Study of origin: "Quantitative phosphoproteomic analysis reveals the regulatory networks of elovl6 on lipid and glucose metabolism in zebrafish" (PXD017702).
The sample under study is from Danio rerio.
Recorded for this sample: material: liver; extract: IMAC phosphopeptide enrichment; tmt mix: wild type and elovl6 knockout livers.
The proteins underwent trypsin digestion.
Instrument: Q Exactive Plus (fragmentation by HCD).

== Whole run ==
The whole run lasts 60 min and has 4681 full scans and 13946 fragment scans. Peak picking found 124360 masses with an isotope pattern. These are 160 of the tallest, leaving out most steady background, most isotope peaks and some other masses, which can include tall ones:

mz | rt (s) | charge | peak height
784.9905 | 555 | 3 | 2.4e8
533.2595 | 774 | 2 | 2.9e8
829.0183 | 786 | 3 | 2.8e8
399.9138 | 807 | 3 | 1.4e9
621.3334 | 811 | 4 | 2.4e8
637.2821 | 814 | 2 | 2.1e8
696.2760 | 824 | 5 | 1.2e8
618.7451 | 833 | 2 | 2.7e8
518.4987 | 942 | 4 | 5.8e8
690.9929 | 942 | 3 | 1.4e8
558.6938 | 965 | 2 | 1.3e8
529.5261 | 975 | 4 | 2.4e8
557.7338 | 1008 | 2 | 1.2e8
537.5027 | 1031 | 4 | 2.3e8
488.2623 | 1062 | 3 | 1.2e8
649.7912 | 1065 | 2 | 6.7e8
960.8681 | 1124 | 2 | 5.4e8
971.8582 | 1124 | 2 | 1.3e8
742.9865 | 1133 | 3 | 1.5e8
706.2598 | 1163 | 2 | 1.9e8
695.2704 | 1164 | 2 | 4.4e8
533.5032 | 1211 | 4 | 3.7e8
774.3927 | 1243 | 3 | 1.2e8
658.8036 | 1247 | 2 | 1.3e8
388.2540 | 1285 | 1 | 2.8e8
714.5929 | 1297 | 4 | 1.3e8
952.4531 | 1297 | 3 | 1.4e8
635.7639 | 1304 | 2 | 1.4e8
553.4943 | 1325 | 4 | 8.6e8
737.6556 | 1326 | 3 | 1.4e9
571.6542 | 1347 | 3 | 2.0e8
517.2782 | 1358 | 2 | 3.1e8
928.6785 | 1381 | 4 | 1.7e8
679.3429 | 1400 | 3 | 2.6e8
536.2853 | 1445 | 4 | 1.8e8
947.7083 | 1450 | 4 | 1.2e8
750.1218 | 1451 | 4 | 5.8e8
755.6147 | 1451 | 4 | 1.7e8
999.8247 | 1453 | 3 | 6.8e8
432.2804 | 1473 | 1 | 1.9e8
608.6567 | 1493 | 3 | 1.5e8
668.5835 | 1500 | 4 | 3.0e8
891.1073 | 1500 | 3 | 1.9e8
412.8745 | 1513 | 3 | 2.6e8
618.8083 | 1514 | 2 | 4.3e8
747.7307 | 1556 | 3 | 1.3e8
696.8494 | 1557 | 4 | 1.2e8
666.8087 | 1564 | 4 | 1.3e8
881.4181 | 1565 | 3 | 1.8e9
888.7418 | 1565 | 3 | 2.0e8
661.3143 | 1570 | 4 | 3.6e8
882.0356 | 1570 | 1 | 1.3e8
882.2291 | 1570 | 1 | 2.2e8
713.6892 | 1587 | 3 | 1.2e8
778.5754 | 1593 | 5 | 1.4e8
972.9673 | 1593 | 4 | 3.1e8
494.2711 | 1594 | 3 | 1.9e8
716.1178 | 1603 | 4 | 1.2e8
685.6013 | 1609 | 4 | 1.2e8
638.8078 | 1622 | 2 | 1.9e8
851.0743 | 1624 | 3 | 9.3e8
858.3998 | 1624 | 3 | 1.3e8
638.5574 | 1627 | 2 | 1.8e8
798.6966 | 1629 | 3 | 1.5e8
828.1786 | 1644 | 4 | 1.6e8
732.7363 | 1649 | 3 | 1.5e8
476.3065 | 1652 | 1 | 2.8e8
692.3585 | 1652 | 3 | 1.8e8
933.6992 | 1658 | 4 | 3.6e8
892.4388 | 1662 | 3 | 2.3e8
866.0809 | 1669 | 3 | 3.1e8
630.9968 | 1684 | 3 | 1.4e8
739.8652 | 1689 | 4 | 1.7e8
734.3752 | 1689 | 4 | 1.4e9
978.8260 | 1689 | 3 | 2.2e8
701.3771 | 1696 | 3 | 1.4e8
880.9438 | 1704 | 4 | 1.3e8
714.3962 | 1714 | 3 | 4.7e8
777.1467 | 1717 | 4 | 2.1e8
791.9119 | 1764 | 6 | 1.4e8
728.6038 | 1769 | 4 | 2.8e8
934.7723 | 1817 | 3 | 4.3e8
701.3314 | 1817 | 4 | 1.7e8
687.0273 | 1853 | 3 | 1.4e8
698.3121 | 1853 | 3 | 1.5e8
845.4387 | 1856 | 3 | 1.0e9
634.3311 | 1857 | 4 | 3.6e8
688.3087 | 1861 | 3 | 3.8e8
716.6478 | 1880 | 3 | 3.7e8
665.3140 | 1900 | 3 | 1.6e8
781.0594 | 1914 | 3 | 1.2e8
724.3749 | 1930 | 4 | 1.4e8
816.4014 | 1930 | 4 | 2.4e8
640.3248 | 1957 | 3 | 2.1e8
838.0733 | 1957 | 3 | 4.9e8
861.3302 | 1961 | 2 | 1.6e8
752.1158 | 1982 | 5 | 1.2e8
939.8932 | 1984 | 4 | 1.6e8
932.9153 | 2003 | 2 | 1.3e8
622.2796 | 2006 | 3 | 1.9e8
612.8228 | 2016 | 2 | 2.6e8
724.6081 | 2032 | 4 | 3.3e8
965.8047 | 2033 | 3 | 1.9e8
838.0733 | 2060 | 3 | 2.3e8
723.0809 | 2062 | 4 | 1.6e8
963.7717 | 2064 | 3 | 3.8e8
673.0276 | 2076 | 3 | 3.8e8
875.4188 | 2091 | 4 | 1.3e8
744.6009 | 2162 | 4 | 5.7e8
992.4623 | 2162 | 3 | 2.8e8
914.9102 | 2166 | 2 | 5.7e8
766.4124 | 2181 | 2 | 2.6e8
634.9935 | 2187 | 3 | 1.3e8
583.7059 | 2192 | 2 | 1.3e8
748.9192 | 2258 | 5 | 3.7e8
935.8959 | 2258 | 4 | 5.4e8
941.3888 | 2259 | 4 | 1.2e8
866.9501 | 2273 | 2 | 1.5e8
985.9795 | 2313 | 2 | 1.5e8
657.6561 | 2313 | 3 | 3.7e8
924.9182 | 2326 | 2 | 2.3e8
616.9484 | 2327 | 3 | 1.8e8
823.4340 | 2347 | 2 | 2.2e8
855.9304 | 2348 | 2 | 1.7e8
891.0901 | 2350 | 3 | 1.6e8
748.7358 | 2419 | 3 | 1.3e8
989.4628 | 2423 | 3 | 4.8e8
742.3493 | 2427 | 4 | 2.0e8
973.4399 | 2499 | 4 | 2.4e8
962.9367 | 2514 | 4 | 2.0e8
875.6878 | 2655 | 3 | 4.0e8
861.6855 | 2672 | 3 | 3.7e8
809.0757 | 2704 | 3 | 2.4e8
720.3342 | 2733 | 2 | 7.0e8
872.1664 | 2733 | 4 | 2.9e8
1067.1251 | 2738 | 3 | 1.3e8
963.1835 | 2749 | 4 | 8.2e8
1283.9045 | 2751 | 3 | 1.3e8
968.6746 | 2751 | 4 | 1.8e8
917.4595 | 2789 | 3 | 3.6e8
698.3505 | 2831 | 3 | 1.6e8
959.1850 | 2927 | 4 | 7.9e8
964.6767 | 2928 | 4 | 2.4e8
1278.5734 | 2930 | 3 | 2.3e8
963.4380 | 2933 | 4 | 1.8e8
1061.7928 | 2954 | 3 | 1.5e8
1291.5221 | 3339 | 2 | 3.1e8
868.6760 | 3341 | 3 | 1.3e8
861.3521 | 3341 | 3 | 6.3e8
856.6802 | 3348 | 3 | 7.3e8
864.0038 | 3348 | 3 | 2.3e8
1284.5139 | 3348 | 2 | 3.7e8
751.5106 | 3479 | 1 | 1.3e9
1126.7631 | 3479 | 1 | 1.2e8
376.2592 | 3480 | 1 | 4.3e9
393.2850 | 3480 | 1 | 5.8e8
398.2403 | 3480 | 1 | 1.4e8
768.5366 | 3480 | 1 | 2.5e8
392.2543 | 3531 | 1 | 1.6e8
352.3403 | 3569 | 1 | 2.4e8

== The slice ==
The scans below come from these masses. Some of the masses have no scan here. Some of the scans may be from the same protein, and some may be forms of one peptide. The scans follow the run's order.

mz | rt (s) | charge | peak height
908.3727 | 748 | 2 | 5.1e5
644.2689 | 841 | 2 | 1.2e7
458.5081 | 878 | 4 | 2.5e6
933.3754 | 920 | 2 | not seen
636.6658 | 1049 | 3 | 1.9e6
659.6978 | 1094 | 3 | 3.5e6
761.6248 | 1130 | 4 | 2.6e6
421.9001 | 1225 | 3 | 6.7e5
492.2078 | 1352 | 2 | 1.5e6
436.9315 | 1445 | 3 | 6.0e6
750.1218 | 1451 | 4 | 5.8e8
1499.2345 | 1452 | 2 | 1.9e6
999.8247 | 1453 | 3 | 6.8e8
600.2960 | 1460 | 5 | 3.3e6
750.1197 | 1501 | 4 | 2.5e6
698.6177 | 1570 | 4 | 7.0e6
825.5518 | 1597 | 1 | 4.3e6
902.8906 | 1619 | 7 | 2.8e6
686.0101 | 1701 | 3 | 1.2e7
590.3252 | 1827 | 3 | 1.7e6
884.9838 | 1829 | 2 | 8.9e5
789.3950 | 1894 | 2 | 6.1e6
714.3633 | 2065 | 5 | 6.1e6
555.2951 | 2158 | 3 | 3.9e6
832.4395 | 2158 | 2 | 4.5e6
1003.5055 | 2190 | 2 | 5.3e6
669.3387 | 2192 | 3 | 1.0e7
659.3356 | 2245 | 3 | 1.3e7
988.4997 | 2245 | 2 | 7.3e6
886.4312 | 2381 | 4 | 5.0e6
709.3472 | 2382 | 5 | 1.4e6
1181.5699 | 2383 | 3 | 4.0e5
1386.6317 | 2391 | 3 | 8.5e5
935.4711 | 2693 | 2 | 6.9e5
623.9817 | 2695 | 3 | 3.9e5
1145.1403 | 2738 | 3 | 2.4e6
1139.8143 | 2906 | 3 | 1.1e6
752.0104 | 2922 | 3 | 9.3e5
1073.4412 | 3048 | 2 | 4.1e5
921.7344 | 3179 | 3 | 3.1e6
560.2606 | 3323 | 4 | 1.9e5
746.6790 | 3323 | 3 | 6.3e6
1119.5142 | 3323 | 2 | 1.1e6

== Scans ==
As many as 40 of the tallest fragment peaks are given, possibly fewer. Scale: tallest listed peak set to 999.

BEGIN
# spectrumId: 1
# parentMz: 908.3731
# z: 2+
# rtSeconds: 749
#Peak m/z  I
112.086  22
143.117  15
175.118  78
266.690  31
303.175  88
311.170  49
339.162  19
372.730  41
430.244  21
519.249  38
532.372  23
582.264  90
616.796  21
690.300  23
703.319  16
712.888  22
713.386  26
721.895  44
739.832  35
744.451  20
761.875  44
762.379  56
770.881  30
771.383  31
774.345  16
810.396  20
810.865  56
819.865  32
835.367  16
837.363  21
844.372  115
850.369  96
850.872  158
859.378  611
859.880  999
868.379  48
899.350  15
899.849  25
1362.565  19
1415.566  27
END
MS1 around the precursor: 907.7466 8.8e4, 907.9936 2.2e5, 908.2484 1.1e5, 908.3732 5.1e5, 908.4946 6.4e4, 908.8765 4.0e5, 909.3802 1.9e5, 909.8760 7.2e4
What it could be: none found

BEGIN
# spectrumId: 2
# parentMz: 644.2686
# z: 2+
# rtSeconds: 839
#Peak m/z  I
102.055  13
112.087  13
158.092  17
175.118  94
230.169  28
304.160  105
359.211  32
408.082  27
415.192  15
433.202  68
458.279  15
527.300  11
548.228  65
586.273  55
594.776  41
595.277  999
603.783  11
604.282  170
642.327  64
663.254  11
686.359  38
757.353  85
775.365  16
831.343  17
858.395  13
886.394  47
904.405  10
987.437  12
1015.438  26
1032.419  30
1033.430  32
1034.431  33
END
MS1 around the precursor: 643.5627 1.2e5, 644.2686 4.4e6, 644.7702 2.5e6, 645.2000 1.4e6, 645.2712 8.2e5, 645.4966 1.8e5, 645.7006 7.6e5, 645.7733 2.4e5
What it could be:
#1 [+229.1629]-EVS[+79.9663]DDEER [very strong, 99%]
Peak labels: p-H3PO4^2 = 595.277, y2 = 304.160, y1 = 175.118, b5-H3PO4 = 757.353, y3 = 433.202, y4 = 548.228, b4-H3PO4 = 642.327, b6-H3PO4 = 886.394, b1 = 359.211, cleaved tag = 230.169, b7-H3PO4 = 1015.438, y1-NH3 = 158.092, y7-H3PO4 = 831.343, y3-H2O = 415.192, b2 = 458.279, immonium R-NH3 = 112.087, immonium E = 102.055, y5 = 663.254, b3-H3PO4 = 527.300

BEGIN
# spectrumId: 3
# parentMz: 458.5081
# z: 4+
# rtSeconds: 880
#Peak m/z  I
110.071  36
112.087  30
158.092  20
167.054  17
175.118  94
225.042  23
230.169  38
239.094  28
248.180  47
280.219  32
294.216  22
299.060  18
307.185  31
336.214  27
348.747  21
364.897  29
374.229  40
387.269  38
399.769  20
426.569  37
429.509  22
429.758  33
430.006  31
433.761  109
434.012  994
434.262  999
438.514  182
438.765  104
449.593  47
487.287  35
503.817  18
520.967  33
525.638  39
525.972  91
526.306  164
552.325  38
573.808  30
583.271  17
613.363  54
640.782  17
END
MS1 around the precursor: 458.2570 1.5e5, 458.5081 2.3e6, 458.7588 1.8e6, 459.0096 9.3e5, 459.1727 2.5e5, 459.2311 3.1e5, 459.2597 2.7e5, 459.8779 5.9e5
What it could be:
#1 [+229.1629]-K[+229.1629]HGS[+79.9663]RNPELVR [very strong, 99%]
Peak labels: p-H3PO4^4 iso1 = 434.262, p-H3PO4^4 = 434.012, y1 = 175.118, y5 = 613.363, cleaved tag = 230.169, y3 = 387.269, immonium H = 110.071, y5^2 = 307.185, immonium R-NH3 = 112.087, y10-H3PO4^2 = 573.808, b1^2 = 294.216, y1-NH3 = 158.092, b5-H3PO4^2 = 503.817

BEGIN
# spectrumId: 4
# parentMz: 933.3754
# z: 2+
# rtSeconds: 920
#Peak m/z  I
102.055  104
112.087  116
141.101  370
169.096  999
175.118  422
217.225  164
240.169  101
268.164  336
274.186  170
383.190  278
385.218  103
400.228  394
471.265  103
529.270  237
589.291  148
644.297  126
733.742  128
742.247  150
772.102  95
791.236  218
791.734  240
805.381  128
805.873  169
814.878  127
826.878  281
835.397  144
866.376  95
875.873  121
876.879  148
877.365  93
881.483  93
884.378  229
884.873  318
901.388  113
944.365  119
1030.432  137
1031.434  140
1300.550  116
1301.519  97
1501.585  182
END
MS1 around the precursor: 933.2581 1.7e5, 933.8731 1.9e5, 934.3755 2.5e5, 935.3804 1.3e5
What it could be: no reliable match

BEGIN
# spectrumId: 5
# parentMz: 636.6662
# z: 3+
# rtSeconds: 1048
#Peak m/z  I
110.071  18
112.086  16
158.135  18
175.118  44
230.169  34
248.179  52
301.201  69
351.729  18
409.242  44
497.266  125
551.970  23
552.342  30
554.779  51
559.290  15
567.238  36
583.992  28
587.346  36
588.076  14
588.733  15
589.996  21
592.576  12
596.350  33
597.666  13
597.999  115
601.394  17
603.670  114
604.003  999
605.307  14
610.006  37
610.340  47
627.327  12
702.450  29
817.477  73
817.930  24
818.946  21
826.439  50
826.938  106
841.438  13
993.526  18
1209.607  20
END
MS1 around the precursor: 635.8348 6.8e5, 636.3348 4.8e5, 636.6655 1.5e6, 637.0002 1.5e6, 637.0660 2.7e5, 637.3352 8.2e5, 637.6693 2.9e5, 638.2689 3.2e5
What it could be:
#1 [+229.1629]-K[+229.1629]DDGYGDK[+229.1629]S[+79.9663]R [strong, 90%]
Peak labels: p-H3PO4^3 = 604.003, y7-H3PO4^2 = 497.266, b3 = 817.477, y3-H3PO4^2 = 301.201, y8-H3PO4^2 = 554.779, y1 = 175.118, b3^2 = 409.242, cleaved tag = 230.169, b2 = 702.450, b7 = 1209.607, b2^2 = 351.729, y7-H3PO4 = 993.526, y3-H3PO4 = 601.394, immonium R-NH3 = 112.086, b7^2 = 605.307

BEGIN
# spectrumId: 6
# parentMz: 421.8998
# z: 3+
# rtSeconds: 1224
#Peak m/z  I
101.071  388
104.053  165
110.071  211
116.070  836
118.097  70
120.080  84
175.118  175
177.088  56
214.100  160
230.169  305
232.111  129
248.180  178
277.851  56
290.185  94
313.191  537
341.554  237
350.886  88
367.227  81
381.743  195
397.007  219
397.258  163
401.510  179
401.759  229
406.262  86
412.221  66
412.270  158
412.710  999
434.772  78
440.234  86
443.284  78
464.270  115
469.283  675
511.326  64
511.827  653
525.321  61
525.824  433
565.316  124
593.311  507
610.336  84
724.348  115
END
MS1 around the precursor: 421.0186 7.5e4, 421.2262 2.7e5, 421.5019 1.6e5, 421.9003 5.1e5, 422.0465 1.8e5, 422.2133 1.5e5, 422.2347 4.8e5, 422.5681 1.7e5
What it could be:
#1 [+229.1629]-HSK[+229.1629]GS[+79.9663]LP [strong, 85%]
#2 [+229.1629]-HS[+79.9663]K[+229.1629]GSLP [very weak, 15%]
The fragments leave the site open.
Peak labels (best match): y1 = 116.070, b5-H3PO4^2 = 469.283, b6-H3PO4^2 = 525.824, cleaved tag = 230.169, immonium H = 110.071, b3-H2O^2 = 397.258, y6-H2O^2 = 440.234, b3^2 = 406.262, b1 = 367.227, b4^2 = 434.772

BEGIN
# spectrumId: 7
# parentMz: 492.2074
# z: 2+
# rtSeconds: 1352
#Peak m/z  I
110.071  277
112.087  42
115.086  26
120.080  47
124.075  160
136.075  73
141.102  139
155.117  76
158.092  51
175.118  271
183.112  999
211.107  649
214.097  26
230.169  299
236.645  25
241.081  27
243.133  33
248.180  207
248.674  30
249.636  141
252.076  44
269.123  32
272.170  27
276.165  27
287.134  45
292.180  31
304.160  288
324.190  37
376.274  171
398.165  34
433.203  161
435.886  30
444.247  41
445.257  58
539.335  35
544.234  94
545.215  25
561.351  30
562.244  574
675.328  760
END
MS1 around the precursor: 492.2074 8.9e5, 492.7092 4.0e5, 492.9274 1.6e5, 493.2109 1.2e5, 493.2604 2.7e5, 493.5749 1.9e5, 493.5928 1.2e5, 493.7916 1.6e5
What it could be:
#1 [+42.0106]-S[+79.9663]VIEEER [strong, 95%]
Peak labels: y5 = 675.328, b2-H3PO4 = 211.107, y4 = 562.244, y2 = 304.160, y1 = 175.118, y3 = 433.203, y4-H2O = 544.234, y1-NH3 = 158.092, y2-NH3 = 287.134, immonium R-NH3 = 112.087, b3-H3PO4 = 324.190, IE internal = 243.133, y4-NH3 = 545.215

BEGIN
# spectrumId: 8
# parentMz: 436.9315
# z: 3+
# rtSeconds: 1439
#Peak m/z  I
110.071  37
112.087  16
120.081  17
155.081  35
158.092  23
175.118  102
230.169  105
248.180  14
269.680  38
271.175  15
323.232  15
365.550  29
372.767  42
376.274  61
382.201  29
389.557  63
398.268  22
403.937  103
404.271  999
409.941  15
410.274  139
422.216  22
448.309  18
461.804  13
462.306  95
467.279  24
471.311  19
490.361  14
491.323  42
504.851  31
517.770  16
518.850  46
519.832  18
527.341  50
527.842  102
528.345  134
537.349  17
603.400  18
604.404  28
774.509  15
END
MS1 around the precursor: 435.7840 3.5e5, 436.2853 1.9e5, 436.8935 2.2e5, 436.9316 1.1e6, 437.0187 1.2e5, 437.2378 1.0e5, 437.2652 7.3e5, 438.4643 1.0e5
What it could be:
#1 [+229.1629]-PGT[+79.9663]VK[+229.1629]LR [moderate, 75%]
Peak labels: p-H3PO4^3 = 404.271, cleaved tag = 230.169, y1 = 175.118, b5-H3PO4^2 = 462.306, b6-H3PO4^2 = 518.850, y4^2 = 372.767, b3-H3PO4 = 467.279, y1-NH3 = 158.092, immonium R-NH3 = 112.087, y3^2 = 323.232, y2-NH3 = 271.175

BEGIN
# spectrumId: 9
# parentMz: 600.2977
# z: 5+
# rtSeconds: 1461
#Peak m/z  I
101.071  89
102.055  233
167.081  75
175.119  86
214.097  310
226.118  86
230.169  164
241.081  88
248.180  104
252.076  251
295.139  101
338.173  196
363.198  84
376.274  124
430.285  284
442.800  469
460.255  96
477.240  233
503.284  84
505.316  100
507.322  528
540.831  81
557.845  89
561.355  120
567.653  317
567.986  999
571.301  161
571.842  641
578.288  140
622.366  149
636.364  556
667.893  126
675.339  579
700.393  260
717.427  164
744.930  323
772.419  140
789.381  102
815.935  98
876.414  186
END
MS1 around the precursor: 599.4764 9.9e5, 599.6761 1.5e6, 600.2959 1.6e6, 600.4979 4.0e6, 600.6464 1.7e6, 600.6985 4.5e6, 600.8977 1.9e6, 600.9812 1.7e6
What it could be:
#1 [+229.1629]-SIPK[+229.1629]EEEQSGSVS[+79.9663]PQSNPTNTSR [strong, 95%]
Peak labels: b6^2 = 571.842, y6 = 675.339, b7^2 = 636.364, b5^2 = 507.322, b4^2 = 442.800, b2 = 430.285, b8^2 = 700.393, immonium E = 102.055, y4 = 477.240, y6^2 = 338.173, y8 = 876.414, cleaved tag = 230.169, y5 = 578.288, b10^2 = 772.419, y7 = 789.381, b11^2 = 815.935, immonium Q = 101.071, PQ internal = 226.118, y1 = 175.119, y3 = 363.198

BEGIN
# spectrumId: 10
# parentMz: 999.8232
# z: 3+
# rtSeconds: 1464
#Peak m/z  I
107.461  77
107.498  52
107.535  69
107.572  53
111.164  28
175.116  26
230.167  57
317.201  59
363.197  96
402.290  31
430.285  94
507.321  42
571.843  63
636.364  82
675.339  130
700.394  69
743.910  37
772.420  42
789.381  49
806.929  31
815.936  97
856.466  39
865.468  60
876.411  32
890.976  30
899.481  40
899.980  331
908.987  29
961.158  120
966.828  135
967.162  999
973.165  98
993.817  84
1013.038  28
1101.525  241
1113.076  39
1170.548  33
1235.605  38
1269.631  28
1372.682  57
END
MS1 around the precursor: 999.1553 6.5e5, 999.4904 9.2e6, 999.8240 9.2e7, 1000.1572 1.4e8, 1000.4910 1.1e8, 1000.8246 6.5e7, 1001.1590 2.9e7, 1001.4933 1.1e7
The same neutral mass as scan 9, at another charge and at about the same time. Recurring here: that scan's b8^2, b10^2, b11^2, y1, y3, y6, y7 and y8.
What it could be:
#1 [+229.1629]-SIPK[+229.1629]EEEQSGSVS[+79.9663]PQSNPTNTSR [very strong, 98%]
Peak labels: p-H3PO4^3 = 967.162, b13-H3PO4^2 = 899.980, y10 = 1101.525, y6 = 675.339, b11^2 = 815.936, y3 = 363.197, b2 = 430.285, p-H2O^3 = 993.817, b7^2 = 636.364, b8^2 = 700.394, b6^2 = 571.843, b12^2 = 865.468, b1 = 317.201, cleaved tag = 230.167, y7 = 789.381, b5^2 = 507.321, b10^2 = 772.420, b12-H2O^2 = 856.466, b17-H3PO4^2 = 1113.076, y21-H3PO4^2 = 1235.605, b9^2 = 743.910, y11-H3PO4 = 1170.548, y8 = 876.411, b11-H2O^2 = 806.929, a2 = 402.290, y1 = 175.116

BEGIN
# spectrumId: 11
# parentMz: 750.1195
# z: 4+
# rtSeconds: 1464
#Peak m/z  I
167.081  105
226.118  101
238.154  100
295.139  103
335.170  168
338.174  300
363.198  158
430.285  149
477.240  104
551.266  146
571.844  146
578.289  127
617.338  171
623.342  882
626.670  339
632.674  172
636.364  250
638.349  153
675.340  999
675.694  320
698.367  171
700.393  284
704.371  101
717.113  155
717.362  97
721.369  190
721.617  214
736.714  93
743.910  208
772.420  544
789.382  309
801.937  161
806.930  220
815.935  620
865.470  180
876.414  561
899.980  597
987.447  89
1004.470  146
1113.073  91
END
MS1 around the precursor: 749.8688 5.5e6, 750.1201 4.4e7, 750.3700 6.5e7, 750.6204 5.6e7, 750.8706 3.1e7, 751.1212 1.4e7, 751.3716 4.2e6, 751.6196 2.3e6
Same neutral mass as scan 10, in a different charge state and at about the same time. Shared peaks include that scan's b9^2, b10^2, b11^2, b12^2, y3, y6, y7 and y8.
What it could be:
#1 [+229.1629]-SIPK[+229.1629]EEEQSGSVS[+79.9663]PQSNPTNTSR [strong, 95%]
Peak labels: y6 = 675.340, b11^2 = 815.935, b13-H3PO4^2 = 899.980, y8 = 876.414, b10^2 = 772.420, y7 = 789.382, y6^2 = 338.174, b8^2 = 700.393, b7^2 = 636.364, b11-H2O^2 = 806.930, b9^2 = 743.910, b12^2 = 865.470, y3 = 363.198, b2 = 430.285, y9 = 1004.470, y10^2 = 551.266, b6^2 = 571.844, y5 = 578.289, y4 = 477.240, PQ internal = 226.118, b17-H3PO4^2 = 1113.073, y9-NH3 = 987.447

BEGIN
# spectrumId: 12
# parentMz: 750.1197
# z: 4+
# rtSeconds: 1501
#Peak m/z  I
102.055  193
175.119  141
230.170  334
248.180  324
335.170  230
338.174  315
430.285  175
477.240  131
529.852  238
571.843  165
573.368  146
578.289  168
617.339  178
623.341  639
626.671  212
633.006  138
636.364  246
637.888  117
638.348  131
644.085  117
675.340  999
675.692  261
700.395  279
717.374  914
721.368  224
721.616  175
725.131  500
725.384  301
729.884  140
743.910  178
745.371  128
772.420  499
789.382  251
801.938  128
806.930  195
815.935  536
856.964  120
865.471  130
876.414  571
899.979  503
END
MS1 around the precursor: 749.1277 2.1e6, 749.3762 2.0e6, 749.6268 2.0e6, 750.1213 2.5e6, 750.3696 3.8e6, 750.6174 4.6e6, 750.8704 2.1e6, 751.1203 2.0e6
The same precursor as scan 11. Shared peaks include that scan's b11^2, b12^2, y4, y5, y6, y6^2, y7 and y8.
What it could be:
#1 [+229.1629]-SIPK[+229.1629]EEEQSGSVS[+79.9663]PQSNPTNTSR [strong, 95%]
Peak labels: y6 = 675.340, y8 = 876.414, b11^2 = 815.935, b13-H3PO4^2 = 899.979, b10^2 = 772.420, cleaved tag = 230.170, y6^2 = 338.174, b8^2 = 700.395, y7 = 789.382, b7^2 = 636.364, b11-H2O^2 = 806.930, immonium E = 102.055, b9^2 = 743.910, b2 = 430.285, y5 = 578.289, b6^2 = 571.843, y1 = 175.119, y4 = 477.240, b12^2 = 865.471, b12-NH3^2 = 856.964

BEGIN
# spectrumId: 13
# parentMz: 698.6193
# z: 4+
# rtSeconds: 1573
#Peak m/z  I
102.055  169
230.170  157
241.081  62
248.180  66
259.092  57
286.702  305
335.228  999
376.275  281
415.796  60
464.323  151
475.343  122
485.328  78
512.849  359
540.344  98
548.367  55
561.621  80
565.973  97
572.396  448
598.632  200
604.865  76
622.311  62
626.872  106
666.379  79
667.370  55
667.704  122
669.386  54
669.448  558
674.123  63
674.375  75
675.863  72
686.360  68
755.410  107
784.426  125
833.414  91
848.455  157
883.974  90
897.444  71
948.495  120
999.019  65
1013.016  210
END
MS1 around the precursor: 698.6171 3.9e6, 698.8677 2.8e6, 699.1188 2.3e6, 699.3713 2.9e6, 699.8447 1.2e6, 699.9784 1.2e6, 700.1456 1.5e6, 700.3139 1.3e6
What it could be:
#1 [+229.1629]-RK[+229.1629]PS[+79.9663]VEDEGEQAEEPPVK[+229.1629] [very strong, 99%]
Peak labels: y4^2 = 335.228, y4 = 669.448, y3 = 572.396, y3^2 = 286.702, y1 = 376.275, b14-H3PO4^2 = 1013.016, b11^3 = 598.632, immonium E = 102.055, cleaved tag = 230.170, b11-H3PO4^2 = 848.455, b10-H3PO4^2 = 784.426, y2 = 475.343, b13-H3PO4^2 = 948.495, b7-H3PO4^2 = 626.872, b10^2 = 833.414, b12-H3PO4^2 = 883.974, p-H3PO4^4 iso1 = 674.375, b7^2 = 675.863, b11^2 = 897.444, p-H3PO4^4 = 674.123, EE-H2O internal = 241.081, b12^3 = 622.311, EE internal = 259.092

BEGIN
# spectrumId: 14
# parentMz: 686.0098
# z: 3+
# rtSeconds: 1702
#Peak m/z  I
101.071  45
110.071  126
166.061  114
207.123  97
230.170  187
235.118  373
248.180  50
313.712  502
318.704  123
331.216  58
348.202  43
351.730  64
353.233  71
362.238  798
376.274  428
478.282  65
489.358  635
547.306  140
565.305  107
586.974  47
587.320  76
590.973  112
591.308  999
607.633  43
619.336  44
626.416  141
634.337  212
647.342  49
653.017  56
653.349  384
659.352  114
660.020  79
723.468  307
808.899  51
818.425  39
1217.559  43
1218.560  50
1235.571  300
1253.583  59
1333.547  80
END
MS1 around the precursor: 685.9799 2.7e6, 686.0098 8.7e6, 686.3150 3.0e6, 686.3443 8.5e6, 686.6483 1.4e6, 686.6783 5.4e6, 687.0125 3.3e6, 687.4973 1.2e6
What it could be:
#1 [+229.1629]-TFS[+79.9663]SPSQSSDPHLK[+229.1629] [weak, 60%]
#2 [+229.1629]-TFSS[+79.9663]PSQSSDPHLK[+229.1629] [very weak, 35%]
The fragments leave the site open.
Peak labels (best match): y4^2 = 362.238, y2 = 489.358, y3^2 = 313.712, y1 = 376.274, p-H3PO4^3 = 653.349, PH internal = 235.118, y4 = 723.468, b10-H3PO4 = 1235.571, b4-H3PO4 = 634.337, cleaved tag = 230.170, y3 = 626.416, b3-H3PO4 = 547.306, immonium H = 110.071, PH-CO internal = 207.123, b10 = 1333.547, b2 = 478.282, b1 = 331.216, immonium Q = 101.071, PHL internal = 348.202, b6-H3PO4 = 818.425

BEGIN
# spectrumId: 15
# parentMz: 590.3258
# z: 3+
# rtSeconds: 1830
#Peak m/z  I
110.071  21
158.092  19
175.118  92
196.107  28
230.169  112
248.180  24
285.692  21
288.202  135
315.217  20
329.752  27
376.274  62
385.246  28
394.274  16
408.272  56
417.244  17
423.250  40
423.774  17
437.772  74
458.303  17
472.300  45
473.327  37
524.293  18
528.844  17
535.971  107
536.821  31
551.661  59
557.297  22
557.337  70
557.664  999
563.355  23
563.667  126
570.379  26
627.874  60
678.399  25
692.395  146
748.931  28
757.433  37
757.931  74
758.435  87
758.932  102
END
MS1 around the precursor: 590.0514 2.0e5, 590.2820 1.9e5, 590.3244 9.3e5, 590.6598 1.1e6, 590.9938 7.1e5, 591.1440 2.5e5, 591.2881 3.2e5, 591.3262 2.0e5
What it could be:
#1 [+229.1629]-K[+229.1629]VEQIS[+79.9663]EELR [very strong, 99%]
Peak labels: p-H3PO4^3 = 557.664, b8-H3PO4^2 = 692.395, y2 = 288.202, cleaved tag = 230.169, y1 = 175.118, b7-H3PO4^2 = 627.874, b3^2 = 408.272, b4^2 = 472.300, b9-H3PO4^2 = 748.931, b6-H3PO4^2 = 563.355, y1-NH3 = 158.092, b5^2 = 528.844, y3 = 417.244

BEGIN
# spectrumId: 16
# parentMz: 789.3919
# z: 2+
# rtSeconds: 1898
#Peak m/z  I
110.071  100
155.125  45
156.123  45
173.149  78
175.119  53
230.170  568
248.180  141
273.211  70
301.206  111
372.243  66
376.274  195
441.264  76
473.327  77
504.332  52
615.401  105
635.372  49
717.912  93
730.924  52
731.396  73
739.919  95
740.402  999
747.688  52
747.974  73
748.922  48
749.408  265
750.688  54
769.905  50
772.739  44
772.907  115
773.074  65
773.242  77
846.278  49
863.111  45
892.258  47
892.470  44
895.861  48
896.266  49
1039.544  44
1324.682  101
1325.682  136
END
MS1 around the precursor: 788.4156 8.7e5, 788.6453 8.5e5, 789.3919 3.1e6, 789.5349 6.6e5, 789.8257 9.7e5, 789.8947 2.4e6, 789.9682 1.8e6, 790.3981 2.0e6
What it could be:
#1 [+229.1629]-AAAY[+79.9663]EQQMK[+229.1629] [weak, 45%]
Peak labels: p-H3PO4^2 = 740.402, cleaved tag = 230.170, y1 = 376.274, b1 = 301.206, a1 = 273.211, b2 = 372.243, y3 = 635.372, y5 = 892.470

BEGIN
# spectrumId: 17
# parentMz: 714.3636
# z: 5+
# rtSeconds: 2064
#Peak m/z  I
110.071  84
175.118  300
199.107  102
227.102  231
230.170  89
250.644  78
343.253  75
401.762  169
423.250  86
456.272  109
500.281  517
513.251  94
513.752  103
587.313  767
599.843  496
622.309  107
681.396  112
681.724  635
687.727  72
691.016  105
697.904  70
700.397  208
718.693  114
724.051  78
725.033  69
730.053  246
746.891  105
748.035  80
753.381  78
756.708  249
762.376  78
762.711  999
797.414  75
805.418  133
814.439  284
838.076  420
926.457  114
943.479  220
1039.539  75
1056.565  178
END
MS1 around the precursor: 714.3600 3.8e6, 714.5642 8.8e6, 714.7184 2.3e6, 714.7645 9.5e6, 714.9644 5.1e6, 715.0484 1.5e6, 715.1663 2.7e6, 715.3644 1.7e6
What it could be:
#1 [+229.1629]-K[+229.1629]TPEGSAS[+79.9663]PVQGQHGATNPELENLSPLDR [weak, 60%]
#2 [+229.1629]-K[+229.1629]T[+79.9663]PEGSASPVQGQHGATNPELENLSPLDR [very weak, 15%]
#3 [+229.1629]-K[+229.1629]TPEGS[+79.9663]ASPVQGQHGATNPELENLSPLDR [very weak, 15%]
The fragments leave the site open.
Peak labels (best match): b18^3 = 762.711, y5 = 587.313, y4 = 500.281, b8-H3PO4^2 = 599.843, b20^3 = 838.076, y1 = 175.118, y7 = 814.439, PE internal = 227.102, y8 = 943.479, y6 = 700.397, y9 = 1056.565, y8-NH3 = 926.457, b16^3 = 691.016, b10^2 = 746.891, TP internal = 199.107, cleaved tag = 230.170, immonium H = 110.071, y4^2 = 250.644, y9-NH3 = 1039.539, y7-NH3 = 797.414, b10-H3PO4^2 = 697.904

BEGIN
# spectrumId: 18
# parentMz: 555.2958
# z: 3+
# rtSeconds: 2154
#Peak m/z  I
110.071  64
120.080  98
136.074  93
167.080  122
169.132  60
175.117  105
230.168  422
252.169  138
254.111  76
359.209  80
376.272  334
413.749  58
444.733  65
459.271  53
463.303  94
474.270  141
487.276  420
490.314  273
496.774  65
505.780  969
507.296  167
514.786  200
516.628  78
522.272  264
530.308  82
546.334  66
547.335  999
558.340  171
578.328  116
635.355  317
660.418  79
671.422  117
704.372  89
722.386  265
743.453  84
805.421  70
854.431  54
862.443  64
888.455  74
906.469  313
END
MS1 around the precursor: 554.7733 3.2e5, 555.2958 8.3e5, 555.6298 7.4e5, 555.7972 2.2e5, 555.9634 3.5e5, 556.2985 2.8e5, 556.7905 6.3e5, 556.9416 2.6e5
What it could be:
#1 [+229.1629]-EYLSTT[+79.9663]LGNK[+229.1629] [moderate, 65%]
#2 [+229.1629]-EYLST[+79.9663]TLGNK[+229.1629] [very weak, 25%]
#3 [+229.1629]-EYLS[+79.9663]TTLGNK[+229.1629] [very weak, 5%]
The fragments leave the site open.
Peak labels (best match): y3 = 547.335, cleaved tag = 230.168, y1 = 376.272, b3 = 635.355, b6-H3PO4 = 906.469, y2 = 490.314, b4 = 722.386, b2 = 522.272, immonium Y = 136.074, b4-H2O = 704.372, y5-H3PO4 = 743.453, y3-NH3 = 530.308, b1 = 359.209, y4 = 660.418, b5-H2O = 805.421

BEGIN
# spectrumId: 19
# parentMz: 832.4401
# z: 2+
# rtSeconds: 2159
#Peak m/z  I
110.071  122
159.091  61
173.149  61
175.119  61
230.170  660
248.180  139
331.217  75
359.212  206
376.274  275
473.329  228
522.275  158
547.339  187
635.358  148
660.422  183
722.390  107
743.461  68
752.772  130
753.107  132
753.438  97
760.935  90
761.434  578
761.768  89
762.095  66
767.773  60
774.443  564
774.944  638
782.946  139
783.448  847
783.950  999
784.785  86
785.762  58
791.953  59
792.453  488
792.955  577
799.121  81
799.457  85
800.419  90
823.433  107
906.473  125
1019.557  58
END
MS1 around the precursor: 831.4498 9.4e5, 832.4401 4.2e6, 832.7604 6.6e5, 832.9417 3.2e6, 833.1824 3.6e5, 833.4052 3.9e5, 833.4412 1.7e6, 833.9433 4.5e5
What it could be:
#1 [+229.1629]-EYLSTT[+79.9663]LGNK[+229.1629] [strong, 95%]
Peak labels: p-H3PO4^2 iso1 = 783.950, p-H3PO4^2 = 783.448, cleaved tag = 230.170, y1 = 376.274, b1 = 359.212, y3 = 547.339, y4 = 660.422, b2 = 522.275, b3 = 635.358, b6-H3PO4 = 906.473, b4 = 722.390, b5 = 823.433, a1 = 331.217, y5-H3PO4 = 743.461, b7-H3PO4 = 1019.557

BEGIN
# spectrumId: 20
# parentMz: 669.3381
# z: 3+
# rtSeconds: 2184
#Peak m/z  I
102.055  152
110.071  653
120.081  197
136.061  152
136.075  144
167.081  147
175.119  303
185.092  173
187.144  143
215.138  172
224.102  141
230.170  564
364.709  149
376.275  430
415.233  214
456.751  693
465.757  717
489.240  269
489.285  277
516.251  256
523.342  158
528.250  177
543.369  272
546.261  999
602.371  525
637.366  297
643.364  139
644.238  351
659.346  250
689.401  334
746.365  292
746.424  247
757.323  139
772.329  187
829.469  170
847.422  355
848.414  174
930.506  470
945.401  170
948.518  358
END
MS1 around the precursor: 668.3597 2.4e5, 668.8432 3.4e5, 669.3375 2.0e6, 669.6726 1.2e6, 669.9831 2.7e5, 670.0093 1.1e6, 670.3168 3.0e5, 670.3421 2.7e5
What it could be:
#1 [+229.1629]-ASTISGTTLTSLGGTSS[+79.9663]R [weak, 50%]
#2 [+229.1629]-ASTISGTTLTSLGGTS[+79.9663]SR [very weak, 35%]
#3 [+229.1629]-ASTISGTTLTSLGGT[+79.9663]SSR [very weak, 15%]
The fragments leave the site open.
Peak labels (best match): y6-H3PO4 = 546.261, cleaved tag = 230.170, b4 = 602.371, b8-H2O = 930.506, b8 = 948.518, y9-H3PO4 = 847.422, y6 = 644.238, b5 = 689.401, y1 = 175.119, b3 = 489.285, y5-H3PO4 = 489.240, y7-H3PO4 = 659.346, b6 = 746.424, TI internal = 215.138, y9 = 945.401, TI-CO internal = 187.144, y7 = 757.323

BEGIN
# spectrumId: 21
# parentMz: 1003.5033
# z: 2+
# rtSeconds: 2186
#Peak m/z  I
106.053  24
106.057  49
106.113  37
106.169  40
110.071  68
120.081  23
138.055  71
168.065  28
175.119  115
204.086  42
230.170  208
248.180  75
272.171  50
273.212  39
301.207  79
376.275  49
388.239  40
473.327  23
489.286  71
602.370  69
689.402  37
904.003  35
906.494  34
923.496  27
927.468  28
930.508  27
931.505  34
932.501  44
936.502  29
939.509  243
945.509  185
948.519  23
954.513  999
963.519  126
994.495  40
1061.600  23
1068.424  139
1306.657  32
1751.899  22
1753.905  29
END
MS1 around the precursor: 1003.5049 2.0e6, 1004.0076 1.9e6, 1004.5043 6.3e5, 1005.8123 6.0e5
What it could be:
#1 [+229.1629]-ASTISGTTLTS[+79.9663]LGGTSSR [very weak, 25%]
#2 [+229.1629]-ASTISGTTLTSLGGTSS[+79.9663]R [very weak, 25%]
#3 [+229.1629]-ASTISGTTLTSLGGTS[+79.9663]SR [very weak, 20%]
#4 [+229.1629]-ASTISGTTLT[+79.9663]SLGGTSSR [very weak, 10%]
The fragments leave the site open.
Peak labels (best match): p-H3PO4^2 = 954.513, cleaved tag = 230.170, y1 = 175.119, b1 = 301.207, b3 = 489.286, b4 = 602.370, p-H2O^2 = 994.495, b2 = 388.239, a1 = 273.212, b5 = 689.402, y14-H3PO4 = 1306.657, b8-H2O = 930.508, b8 = 948.519, b9 = 1061.600

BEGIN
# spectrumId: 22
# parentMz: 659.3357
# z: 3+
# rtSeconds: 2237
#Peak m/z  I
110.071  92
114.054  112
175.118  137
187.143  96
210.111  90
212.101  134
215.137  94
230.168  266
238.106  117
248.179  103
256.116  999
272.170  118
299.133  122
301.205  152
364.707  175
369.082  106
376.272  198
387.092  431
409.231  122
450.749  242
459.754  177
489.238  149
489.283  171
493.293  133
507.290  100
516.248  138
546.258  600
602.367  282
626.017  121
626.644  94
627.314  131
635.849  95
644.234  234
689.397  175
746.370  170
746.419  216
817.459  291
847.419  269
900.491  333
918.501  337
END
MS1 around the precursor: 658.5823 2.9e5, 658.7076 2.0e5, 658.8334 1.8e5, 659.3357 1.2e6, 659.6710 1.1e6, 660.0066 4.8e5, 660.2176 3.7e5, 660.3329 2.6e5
What it could be:
#1 [+229.1629]-ASTISGATLTSLGGTSS[+79.9663]R [weak, 50%]
#2 [+229.1629]-ASTISGATLTSLGGTS[+79.9663]SR [very weak, 35%]
#3 [+229.1629]-ASTISGATLTSLGGT[+79.9663]SSR [very weak, 15%]
The fragments leave the site open.
Peak labels (best match): y6-H3PO4 = 546.258, b8 = 918.501, b8-H2O = 900.491, b7 = 817.459, b4 = 602.367, y9-H3PO4 = 847.419, cleaved tag = 230.168, y6 = 644.234, b6 = 746.419, b5 = 689.397, b3 = 489.283, y8-H3PO4 = 746.370, b1 = 301.205, y5-H3PO4 = 489.238, y1 = 175.118, TI-CO internal = 187.143, TI internal = 215.137

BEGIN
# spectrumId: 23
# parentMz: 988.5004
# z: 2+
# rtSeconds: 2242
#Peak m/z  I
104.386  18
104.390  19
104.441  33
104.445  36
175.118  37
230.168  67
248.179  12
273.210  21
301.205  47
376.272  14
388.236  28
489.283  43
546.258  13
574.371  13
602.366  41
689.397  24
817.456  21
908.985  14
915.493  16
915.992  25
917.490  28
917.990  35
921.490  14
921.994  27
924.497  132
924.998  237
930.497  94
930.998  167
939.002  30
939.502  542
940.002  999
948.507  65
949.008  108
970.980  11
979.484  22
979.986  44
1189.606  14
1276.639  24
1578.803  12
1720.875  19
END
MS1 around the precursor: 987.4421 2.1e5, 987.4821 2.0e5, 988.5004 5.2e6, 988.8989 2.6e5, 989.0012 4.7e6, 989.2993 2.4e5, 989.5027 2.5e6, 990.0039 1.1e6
What it could be:
#1 [+229.1629]-ASTISGATLTSLGGTS[+79.9663]SR [very weak, 30%]
#2 [+229.1629]-ASTISGATLTSLGGTSS[+79.9663]R [very weak, 25%]
#3 [+229.1629]-ASTISGATLTSLGGT[+79.9663]SSR [very weak, 15%]
#4 [+229.1629]-ASTISGATLTS[+79.9663]LGGTSSR [very weak, 5%]
The fragments leave the site open.
Peak labels (best match): p-H3PO4^2 iso1 = 940.002, p-H3PO4^2 = 939.502, cleaved tag = 230.168, b1 = 301.205, p-NH3^2 = 979.986, b3 = 489.283, b4 = 602.366, y1 = 175.118, b2 = 388.236, y14-H3PO4 = 1276.639, b5 = 689.397, p-H2O^2 = 979.484, a1 = 273.210, b7 = 817.456, y13-H3PO4 = 1189.606, a4 = 574.371, y6-H3PO4 = 546.258

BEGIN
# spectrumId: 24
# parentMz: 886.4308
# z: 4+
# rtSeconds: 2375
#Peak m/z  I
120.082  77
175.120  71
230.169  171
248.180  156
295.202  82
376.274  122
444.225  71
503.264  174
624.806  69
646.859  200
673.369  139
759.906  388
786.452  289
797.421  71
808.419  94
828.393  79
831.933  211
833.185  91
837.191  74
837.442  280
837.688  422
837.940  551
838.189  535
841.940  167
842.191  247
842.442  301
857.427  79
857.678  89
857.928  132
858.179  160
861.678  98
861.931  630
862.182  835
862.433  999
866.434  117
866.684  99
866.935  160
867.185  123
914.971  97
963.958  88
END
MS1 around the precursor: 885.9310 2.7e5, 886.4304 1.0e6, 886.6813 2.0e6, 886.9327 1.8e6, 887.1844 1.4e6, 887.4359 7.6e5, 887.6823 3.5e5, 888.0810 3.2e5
What it could be:
#1 [+229.1629]-TGDLGIPVNPEDRS[+79.9663]PS[+79.9663]PEPIYNSEGK[+229.1629]R [strong, 90%]
Peak labels: p-H3PO4^4 iso2 = 862.433, p-H3PO4^4 iso1 = 862.182, p-H3PO4^4 = 861.931, y11^2 = 759.906, b6 = 786.452, b14-H3PO4^2 = 831.933, y9^2 = 646.859, b3 = 503.264, cleaved tag = 230.169, b5 = 673.369, b16-H3PO4^2 = 963.958, y3^2 = 295.202, y1 = 175.120, b13^2 = 797.421

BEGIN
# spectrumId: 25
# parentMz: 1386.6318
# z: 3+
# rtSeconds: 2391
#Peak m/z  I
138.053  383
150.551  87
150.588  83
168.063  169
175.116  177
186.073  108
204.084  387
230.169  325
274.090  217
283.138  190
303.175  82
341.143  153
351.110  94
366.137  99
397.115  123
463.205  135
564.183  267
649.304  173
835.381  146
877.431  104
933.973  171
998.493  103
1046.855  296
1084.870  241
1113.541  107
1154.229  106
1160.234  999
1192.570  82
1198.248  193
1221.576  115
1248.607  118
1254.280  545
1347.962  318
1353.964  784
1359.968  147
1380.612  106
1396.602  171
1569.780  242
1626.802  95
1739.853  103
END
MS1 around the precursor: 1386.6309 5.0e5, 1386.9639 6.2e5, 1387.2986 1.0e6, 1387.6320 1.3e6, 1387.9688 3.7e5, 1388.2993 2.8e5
What it could be: unidentified

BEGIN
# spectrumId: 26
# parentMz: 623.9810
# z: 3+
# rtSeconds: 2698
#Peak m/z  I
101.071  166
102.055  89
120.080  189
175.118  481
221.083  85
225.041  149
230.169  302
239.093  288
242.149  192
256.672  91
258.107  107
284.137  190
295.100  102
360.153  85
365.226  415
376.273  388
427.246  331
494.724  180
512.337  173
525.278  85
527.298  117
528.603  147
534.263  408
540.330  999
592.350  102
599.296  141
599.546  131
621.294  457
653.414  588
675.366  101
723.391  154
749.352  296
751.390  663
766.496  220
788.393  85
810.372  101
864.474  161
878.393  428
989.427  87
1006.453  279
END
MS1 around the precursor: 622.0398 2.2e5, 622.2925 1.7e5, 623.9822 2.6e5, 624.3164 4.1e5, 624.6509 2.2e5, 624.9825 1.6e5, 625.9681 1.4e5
What it could be:
#1 [+229.1629]-AGS[+79.9663]LLLQEQSPFDR [very strong, 99%]
Peak labels: b4-H3PO4 = 540.330, b5 = 751.390, b5-H3PO4 = 653.414, y1 = 175.118, y5 = 621.294, y7 = 878.393, y4 = 534.263, b3-H3PO4 = 427.246, cleaved tag = 230.169, y6 = 749.352, y8 = 1006.453, b6-H3PO4 = 766.496, LQ internal = 242.149, immonium F = 120.080, y8-H2O^2 = 494.724, immonium Q = 101.071, b6 = 864.474, a5 = 723.391, QE internal = 258.107, immonium E = 102.055, y8-NH3 = 989.427, PFD internal = 360.153

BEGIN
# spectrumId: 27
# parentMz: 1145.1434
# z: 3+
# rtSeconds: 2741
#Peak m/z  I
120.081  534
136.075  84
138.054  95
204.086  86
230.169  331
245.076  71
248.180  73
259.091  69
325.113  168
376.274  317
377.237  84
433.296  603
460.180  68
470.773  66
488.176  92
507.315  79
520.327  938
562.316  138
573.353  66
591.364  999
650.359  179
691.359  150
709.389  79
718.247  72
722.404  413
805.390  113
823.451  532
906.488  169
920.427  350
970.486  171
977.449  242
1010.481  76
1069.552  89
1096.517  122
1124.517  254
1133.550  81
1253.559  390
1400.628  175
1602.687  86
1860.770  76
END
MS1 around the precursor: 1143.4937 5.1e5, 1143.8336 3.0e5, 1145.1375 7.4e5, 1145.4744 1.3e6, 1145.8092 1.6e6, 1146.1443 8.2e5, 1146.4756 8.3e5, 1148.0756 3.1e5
What it could be:
#1 [+229.1629]-FGQENDGFEFSDEETS[+79.9663]GDYM[+15.9949]TMASGK[+229.1629] [moderate, 70%]
#2 [+229.1629]-FGQENDGFEFSDEET[+79.9663]SGDYM[+15.9949]TMASGK[+229.1629] [very weak, 25%]
The fragments leave the site open.
Peak labels (best match): y4 = 591.364, y3 = 520.327, y2 = 433.296, immonium F = 120.081, y6 = 823.451, y5 = 722.404, b9 = 1253.559, b6 = 920.427, cleaved tag = 230.169, y1 = 376.274, b8 = 1124.517, b7 = 977.449, b10 = 1400.628, y7 = 970.486, y7-CH4SO = 906.488, b4 = 691.359, b3 = 562.316, a8 = 1096.517, y8-CH4SO = 1069.552, b12 = 1602.687, immonium Y = 136.075, b1 = 377.237, y8 = 1133.550, b14 = 1860.770, DE internal = 245.076, EE internal = 259.091, y4-H2O = 573.353

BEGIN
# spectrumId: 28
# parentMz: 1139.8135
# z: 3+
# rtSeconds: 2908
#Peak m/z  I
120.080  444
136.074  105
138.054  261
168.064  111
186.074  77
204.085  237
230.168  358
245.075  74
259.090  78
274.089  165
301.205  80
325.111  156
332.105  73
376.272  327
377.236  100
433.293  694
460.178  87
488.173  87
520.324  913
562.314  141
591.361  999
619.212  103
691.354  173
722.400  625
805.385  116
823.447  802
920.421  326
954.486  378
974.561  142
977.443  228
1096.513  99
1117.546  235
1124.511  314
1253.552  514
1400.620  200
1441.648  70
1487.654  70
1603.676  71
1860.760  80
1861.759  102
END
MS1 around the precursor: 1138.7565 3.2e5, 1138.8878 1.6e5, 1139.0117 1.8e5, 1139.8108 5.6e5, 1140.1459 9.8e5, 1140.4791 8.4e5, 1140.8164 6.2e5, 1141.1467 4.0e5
What it could be:
#1 [+229.1629]-FGQENDGFEFSDEETS[+79.9663]GDYMTMASGK[+229.1629] [moderate, 70%]
#2 [+229.1629]-FGQENDGFEFSDEET[+79.9663]SGDYMTMASGK[+229.1629] [very weak, 25%]
The fragments leave the site open.
Peak labels (best match): y4 = 591.361, y3 = 520.324, y6 = 823.447, y2 = 433.293, y5 = 722.400, b9 = 1253.552, immonium F = 120.080, y7 = 954.486, cleaved tag = 230.168, y1 = 376.272, b6 = 920.421, b8 = 1124.511, y8 = 1117.546, b7 = 977.443, b10 = 1400.620, b4 = 691.354, b3 = 562.314, immonium Y = 136.074, b14 iso1 = 1861.759, b1 = 377.236, a8 = 1096.513, b14 = 1860.760, EE internal = 259.090, DE internal = 245.075, SDE internal = 332.105, b11 = 1487.654

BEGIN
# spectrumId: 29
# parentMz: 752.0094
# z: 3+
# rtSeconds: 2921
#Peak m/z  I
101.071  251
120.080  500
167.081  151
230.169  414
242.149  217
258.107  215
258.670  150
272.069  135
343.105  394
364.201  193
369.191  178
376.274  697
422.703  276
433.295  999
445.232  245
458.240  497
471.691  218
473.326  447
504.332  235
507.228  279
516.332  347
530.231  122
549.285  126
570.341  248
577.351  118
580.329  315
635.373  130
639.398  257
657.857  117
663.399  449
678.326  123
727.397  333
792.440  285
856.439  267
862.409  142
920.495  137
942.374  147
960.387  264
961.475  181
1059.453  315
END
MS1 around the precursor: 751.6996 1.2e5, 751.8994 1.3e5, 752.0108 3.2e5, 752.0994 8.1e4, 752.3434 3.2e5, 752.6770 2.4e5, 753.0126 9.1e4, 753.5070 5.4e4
What it could be:
#1 [+229.1629]-SYS[+79.9663]ET[+79.9663]TVLQEFM[+15.9949]GK[+229.1629] [very weak, 35%]
#2 [+229.1629]-SYS[+79.9663]ETT[+79.9663]VLQEFM[+15.9949]GK[+229.1629] [very weak, 30%]
#3 [+229.1629]-S[+79.9663]YSET[+79.9663]TVLQEFM[+15.9949]GK[+229.1629] [very weak, 10%]
#4 [+229.1629]-SYSET[+79.9663]T[+79.9663]VLQEFM[+15.9949]GK[+229.1629] [very weak, 5%]
The fragments leave the site open.
Peak labels (best match): y2 = 433.295, y1 = 376.274, immonium F = 120.080, y4-CH4SO = 663.399, cleaved tag = 230.169, y3-CH4SO = 516.332, y4 = 727.397, b7-H3PO4 = 1059.453, y3 = 580.329, y5-CH4SO = 792.440, y5 = 856.439, b6-H3PO4 = 960.387, immonium Q = 101.071, y4^2 = 364.201, y6-CH4SO = 920.495, b3-H3PO4 = 549.285, b4-H3PO4 = 678.326

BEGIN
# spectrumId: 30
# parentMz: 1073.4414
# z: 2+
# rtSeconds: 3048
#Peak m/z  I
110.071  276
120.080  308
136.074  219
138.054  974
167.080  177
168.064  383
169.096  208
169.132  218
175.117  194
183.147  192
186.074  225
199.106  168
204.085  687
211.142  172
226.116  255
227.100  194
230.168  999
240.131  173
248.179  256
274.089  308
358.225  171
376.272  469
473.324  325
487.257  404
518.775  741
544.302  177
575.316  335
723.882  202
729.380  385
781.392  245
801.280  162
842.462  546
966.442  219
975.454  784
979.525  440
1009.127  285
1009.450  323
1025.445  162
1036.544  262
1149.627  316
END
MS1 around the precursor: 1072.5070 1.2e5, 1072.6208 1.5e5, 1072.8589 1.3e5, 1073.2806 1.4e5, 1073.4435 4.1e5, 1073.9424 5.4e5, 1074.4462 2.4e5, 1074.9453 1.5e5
What it could be:
#1 [+229.1629]-GAWANLHGIIS[+79.9663]DDGDS[+79.9663]E [strong, 95%]
Peak labels: cleaved tag = 230.168, b8^2 = 518.775, b6 = 842.462, b7 = 979.525, b5 = 729.380, b9^2 = 575.316, b9 = 1149.627, immonium H = 110.071, b8 = 1036.544, b13-H3PO4^2 = 781.392, b12-H3PO4^2 = 723.882, b3 = 544.302, b2 = 358.225

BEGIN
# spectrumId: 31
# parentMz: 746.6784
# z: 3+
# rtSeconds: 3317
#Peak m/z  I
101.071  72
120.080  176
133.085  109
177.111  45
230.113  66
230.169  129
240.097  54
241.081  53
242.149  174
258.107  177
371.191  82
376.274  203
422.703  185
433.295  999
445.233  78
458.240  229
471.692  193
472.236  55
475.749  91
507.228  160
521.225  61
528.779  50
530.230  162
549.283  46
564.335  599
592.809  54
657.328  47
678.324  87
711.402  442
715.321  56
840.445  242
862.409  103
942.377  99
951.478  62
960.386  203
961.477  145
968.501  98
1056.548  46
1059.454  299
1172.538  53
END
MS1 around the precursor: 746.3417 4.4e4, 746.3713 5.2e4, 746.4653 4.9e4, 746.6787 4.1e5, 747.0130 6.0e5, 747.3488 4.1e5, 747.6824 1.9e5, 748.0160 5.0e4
What it could be:
#1 [+229.1629]-SYS[+79.9663]ETT[+79.9663]VLQEFMGK[+229.1629] [very weak, 30%]
#2 [+229.1629]-SYS[+79.9663]ET[+79.9663]TVLQEFMGK[+229.1629] [very weak, 30%]
#3 [+229.1629]-S[+79.9663]YSET[+79.9663]TVLQEFMGK[+229.1629] [very weak, 20%]
#4 [+229.1629]-S[+79.9663]YSETT[+79.9663]VLQEFMGK[+229.1629] [very weak, 15%]
The fragments leave the site open.
Peak labels (best match): y2 = 433.295, y3 = 564.335, y4 = 711.402, b7-H3PO4 = 1059.454, y5 = 840.445, b6-H3PO4 = 960.386, y1 = 376.274, QE internal = 258.107, immonium F = 120.080, LQ internal = 242.149, cleaved tag = 230.169, y6 = 968.501, y6-H2O^2 = 475.749, b4-H3PO4 = 678.324, LQE internal = 371.191, immonium Q = 101.071, QE-CO internal = 230.113, y6-NH3 = 951.478, QE-H2O internal = 240.097, b8-H3PO4 = 1172.538, b3-H3PO4 = 549.283

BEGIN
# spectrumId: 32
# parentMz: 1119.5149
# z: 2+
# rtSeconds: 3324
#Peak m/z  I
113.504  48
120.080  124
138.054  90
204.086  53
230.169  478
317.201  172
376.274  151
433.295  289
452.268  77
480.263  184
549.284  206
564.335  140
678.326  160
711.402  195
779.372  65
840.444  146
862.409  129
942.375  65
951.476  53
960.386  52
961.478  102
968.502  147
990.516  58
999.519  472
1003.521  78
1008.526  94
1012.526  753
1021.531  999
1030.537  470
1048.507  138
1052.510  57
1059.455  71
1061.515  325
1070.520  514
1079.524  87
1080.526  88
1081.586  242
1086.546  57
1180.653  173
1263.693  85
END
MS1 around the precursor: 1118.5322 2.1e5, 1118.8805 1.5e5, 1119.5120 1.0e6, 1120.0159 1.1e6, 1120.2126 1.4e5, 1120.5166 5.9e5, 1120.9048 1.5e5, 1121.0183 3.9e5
What it could be:
#1 [+229.1629]-SYS[+79.9663]ETT[+79.9663]VLQEFMGK[+229.1629] [strong, 95%]
Peak labels: p-H3PO4^2 = 1070.520, cleaved tag = 230.169, y2 = 433.295, y7 = 1081.586, b3-H3PO4 = 549.284, y4 = 711.402, b2 = 480.263, y8 = 1180.653, b1 = 317.201, b4-H3PO4 = 678.326, y1 = 376.274, y6 = 968.502, y5 = 840.444, y3 = 564.335, immonium F = 120.080, y9-H3PO4 = 1263.693, a2 = 452.268, b7-H3PO4 = 1059.455, b5-H3PO4 = 779.372, y6-NH3 = 951.476, b6-H3PO4 = 960.386

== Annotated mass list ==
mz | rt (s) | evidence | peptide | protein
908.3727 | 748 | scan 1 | unassigned | -
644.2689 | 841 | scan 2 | [+229.1629]-EVS[+79.9663]DDEER | lrrfip1a
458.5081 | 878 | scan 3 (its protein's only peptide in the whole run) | [+229.1629]-K[+229.1629]HGS[+79.9663]RNPELVR | rpl6 (rests on one peptide)
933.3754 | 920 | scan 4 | unassigned | -
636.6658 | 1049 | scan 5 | [+229.1629]-K[+229.1629]DDGYGDK[+229.1629]S[+79.9663]R | eif4bb
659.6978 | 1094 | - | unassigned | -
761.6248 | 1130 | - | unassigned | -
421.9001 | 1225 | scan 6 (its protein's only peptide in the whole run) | [+229.1629]-HSK[+229.1629]GS[+79.9663]LP (site uncertain) | mtx2 (rests on one peptide)
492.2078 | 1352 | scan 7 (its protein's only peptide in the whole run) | [+42.0106]-S[+79.9663]VIEEER | zpr1 (rests on one peptide)
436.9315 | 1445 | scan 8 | [+229.1629]-PGT[+79.9663]VK[+229.1629]LR (uncertain) | abcb11b, if the peptide is right
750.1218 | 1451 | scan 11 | [+229.1629]-SIPK[+229.1629]EEEQSGSVS[+79.9663]PQSNPTNTSR | eif4bb
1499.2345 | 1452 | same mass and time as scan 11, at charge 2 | [+229.1629]-SIPK[+229.1629]EEEQSGSVS[+79.9663]PQSNPTNTSR | eif4bb
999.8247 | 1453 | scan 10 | [+229.1629]-SIPK[+229.1629]EEEQSGSVS[+79.9663]PQSNPTNTSR | eif4bb
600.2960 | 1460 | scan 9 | [+229.1629]-SIPK[+229.1629]EEEQSGSVS[+79.9663]PQSNPTNTSR | eif4bb
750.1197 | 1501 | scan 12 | [+229.1629]-SIPK[+229.1629]EEEQSGSVS[+79.9663]PQSNPTNTSR | eif4bb
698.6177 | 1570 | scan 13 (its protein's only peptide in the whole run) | [+229.1629]-RK[+229.1629]PS[+79.9663]VEDEGEQAEEPPVK[+229.1629] | rreb1b (rests on one peptide)
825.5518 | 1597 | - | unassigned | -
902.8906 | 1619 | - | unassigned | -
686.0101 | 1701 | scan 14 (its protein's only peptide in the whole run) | [+229.1629]-TFS[+79.9663]SPSQSSDPHLK[+229.1629] (site uncertain) | tsc1a (rests on one peptide)
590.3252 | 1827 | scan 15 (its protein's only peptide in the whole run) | [+229.1629]-K[+229.1629]VEQIS[+79.9663]EELR | os9 (rests on one peptide)
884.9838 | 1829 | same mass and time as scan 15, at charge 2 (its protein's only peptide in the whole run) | [+229.1629]-K[+229.1629]VEQIS[+79.9663]EELR | os9 (rests on one peptide)
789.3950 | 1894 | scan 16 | [+229.1629]-AAAY[+79.9663]EQQMK[+229.1629] (only a guess) | tomm70a, if the peptide is right
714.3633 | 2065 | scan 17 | [+229.1629]-K[+229.1629]TPEGSAS[+79.9663]PVQGQHGATNPELENLSPLDR (site uncertain) | tomm70a
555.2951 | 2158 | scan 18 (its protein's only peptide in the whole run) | [+229.1629]-EYLSTT[+79.9663]LGNK[+229.1629] (site uncertain) | tfe3b (rests on one peptide)
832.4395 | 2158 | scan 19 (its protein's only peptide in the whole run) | [+229.1629]-EYLSTT[+79.9663]LGNK[+229.1629] | tfe3b (rests on one peptide)
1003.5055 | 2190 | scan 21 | [+229.1629]-ASTISGTTLTS[+79.9663]LGGTSSR (only a guess) | lrrfip1a, if the peptide is right
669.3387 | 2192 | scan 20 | [+229.1629]-ASTISGTTLTSLGGTSS[+79.9663]R (site uncertain) | lrrfip1a
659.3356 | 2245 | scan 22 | [+229.1629]-ASTISGATLTSLGGTSS[+79.9663]R (site uncertain) | a variant or close relative of lrrfip1a
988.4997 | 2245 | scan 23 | [+229.1629]-ASTISGATLTSLGGTS[+79.9663]SR (only a guess) | a variant or close relative of lrrfip1a, if the peptide is right
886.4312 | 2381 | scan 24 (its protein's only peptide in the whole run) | [+229.1629]-TGDLGIPVNPEDRS[+79.9663]PS[+79.9663]PEPIYNSEGK[+229.1629]R | sf1 (rests on one peptide)
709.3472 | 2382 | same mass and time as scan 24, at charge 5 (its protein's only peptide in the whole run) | [+229.1629]-TGDLGIPVNPEDRS[+79.9663]PS[+79.9663]PEPIYNSEGK[+229.1629]R | sf1 (rests on one peptide)
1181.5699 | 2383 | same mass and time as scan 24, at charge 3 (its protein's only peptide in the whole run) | [+229.1629]-TGDLGIPVNPEDRS[+79.9663]PS[+79.9663]PEPIYNSEGK[+229.1629]R | sf1 (rests on one peptide)
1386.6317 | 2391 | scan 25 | unassigned | -
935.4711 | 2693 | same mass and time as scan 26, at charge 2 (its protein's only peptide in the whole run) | [+229.1629]-AGS[+79.9663]LLLQEQSPFDR | clmna (rests on one peptide)
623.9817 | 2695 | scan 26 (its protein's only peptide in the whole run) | [+229.1629]-AGS[+79.9663]LLLQEQSPFDR | clmna (rests on one peptide)
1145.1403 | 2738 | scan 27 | [+229.1629]-FGQENDGFEFSDEETS[+79.9663]GDYM[+15.9949]TMASGK[+229.1629] (site uncertain) | abcb11b
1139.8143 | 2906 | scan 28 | [+229.1629]-FGQENDGFEFSDEETS[+79.9663]GDYMTMASGK[+229.1629] (site uncertain) | abcb11b
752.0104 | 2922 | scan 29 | [+229.1629]-SYS[+79.9663]ET[+79.9663]TVLQEFM[+15.9949]GK[+229.1629] (site uncertain) | abcb11b
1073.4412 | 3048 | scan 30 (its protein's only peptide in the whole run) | [+229.1629]-GAWANLHGIIS[+79.9663]DDGDS[+79.9663]E | hirip3 (rests on one peptide)
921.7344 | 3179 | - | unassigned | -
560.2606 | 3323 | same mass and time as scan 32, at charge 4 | [+229.1629]-SYS[+79.9663]ETT[+79.9663]VLQEFMGK[+229.1629] | abcb11b
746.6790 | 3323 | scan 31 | [+229.1629]-SYS[+79.9663]ETT[+79.9663]VLQEFMGK[+229.1629] (site uncertain) | abcb11b
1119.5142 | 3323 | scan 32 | [+229.1629]-SYS[+79.9663]ETT[+79.9663]VLQEFMGK[+229.1629] | abcb11b

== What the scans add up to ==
- Scans 2, 20 and 22: 3 peptides of Leucine-rich repeat (in FLII)-interacting protein 1a (lrrfip1a, A0A8M9PSV0) or of its close relatives. Scans 21 and 23 may belong here too.
- Scans 5, 9, 10, 11 and 12: 2 peptides of Eukaryotic translation initiation factor 4B (eif4bb, F1Q8G3). These scans cover residues 222-231 and 341-363 of its 632 residues.
- Scans 27, 28, 29, 31 and 32: 2 peptides of Bile salt export pump (abcb11b, A0A8M1RNN7). These scans cover residues 13-38 and 739-752 of its 1348 residues. Scan 8 may belong here too.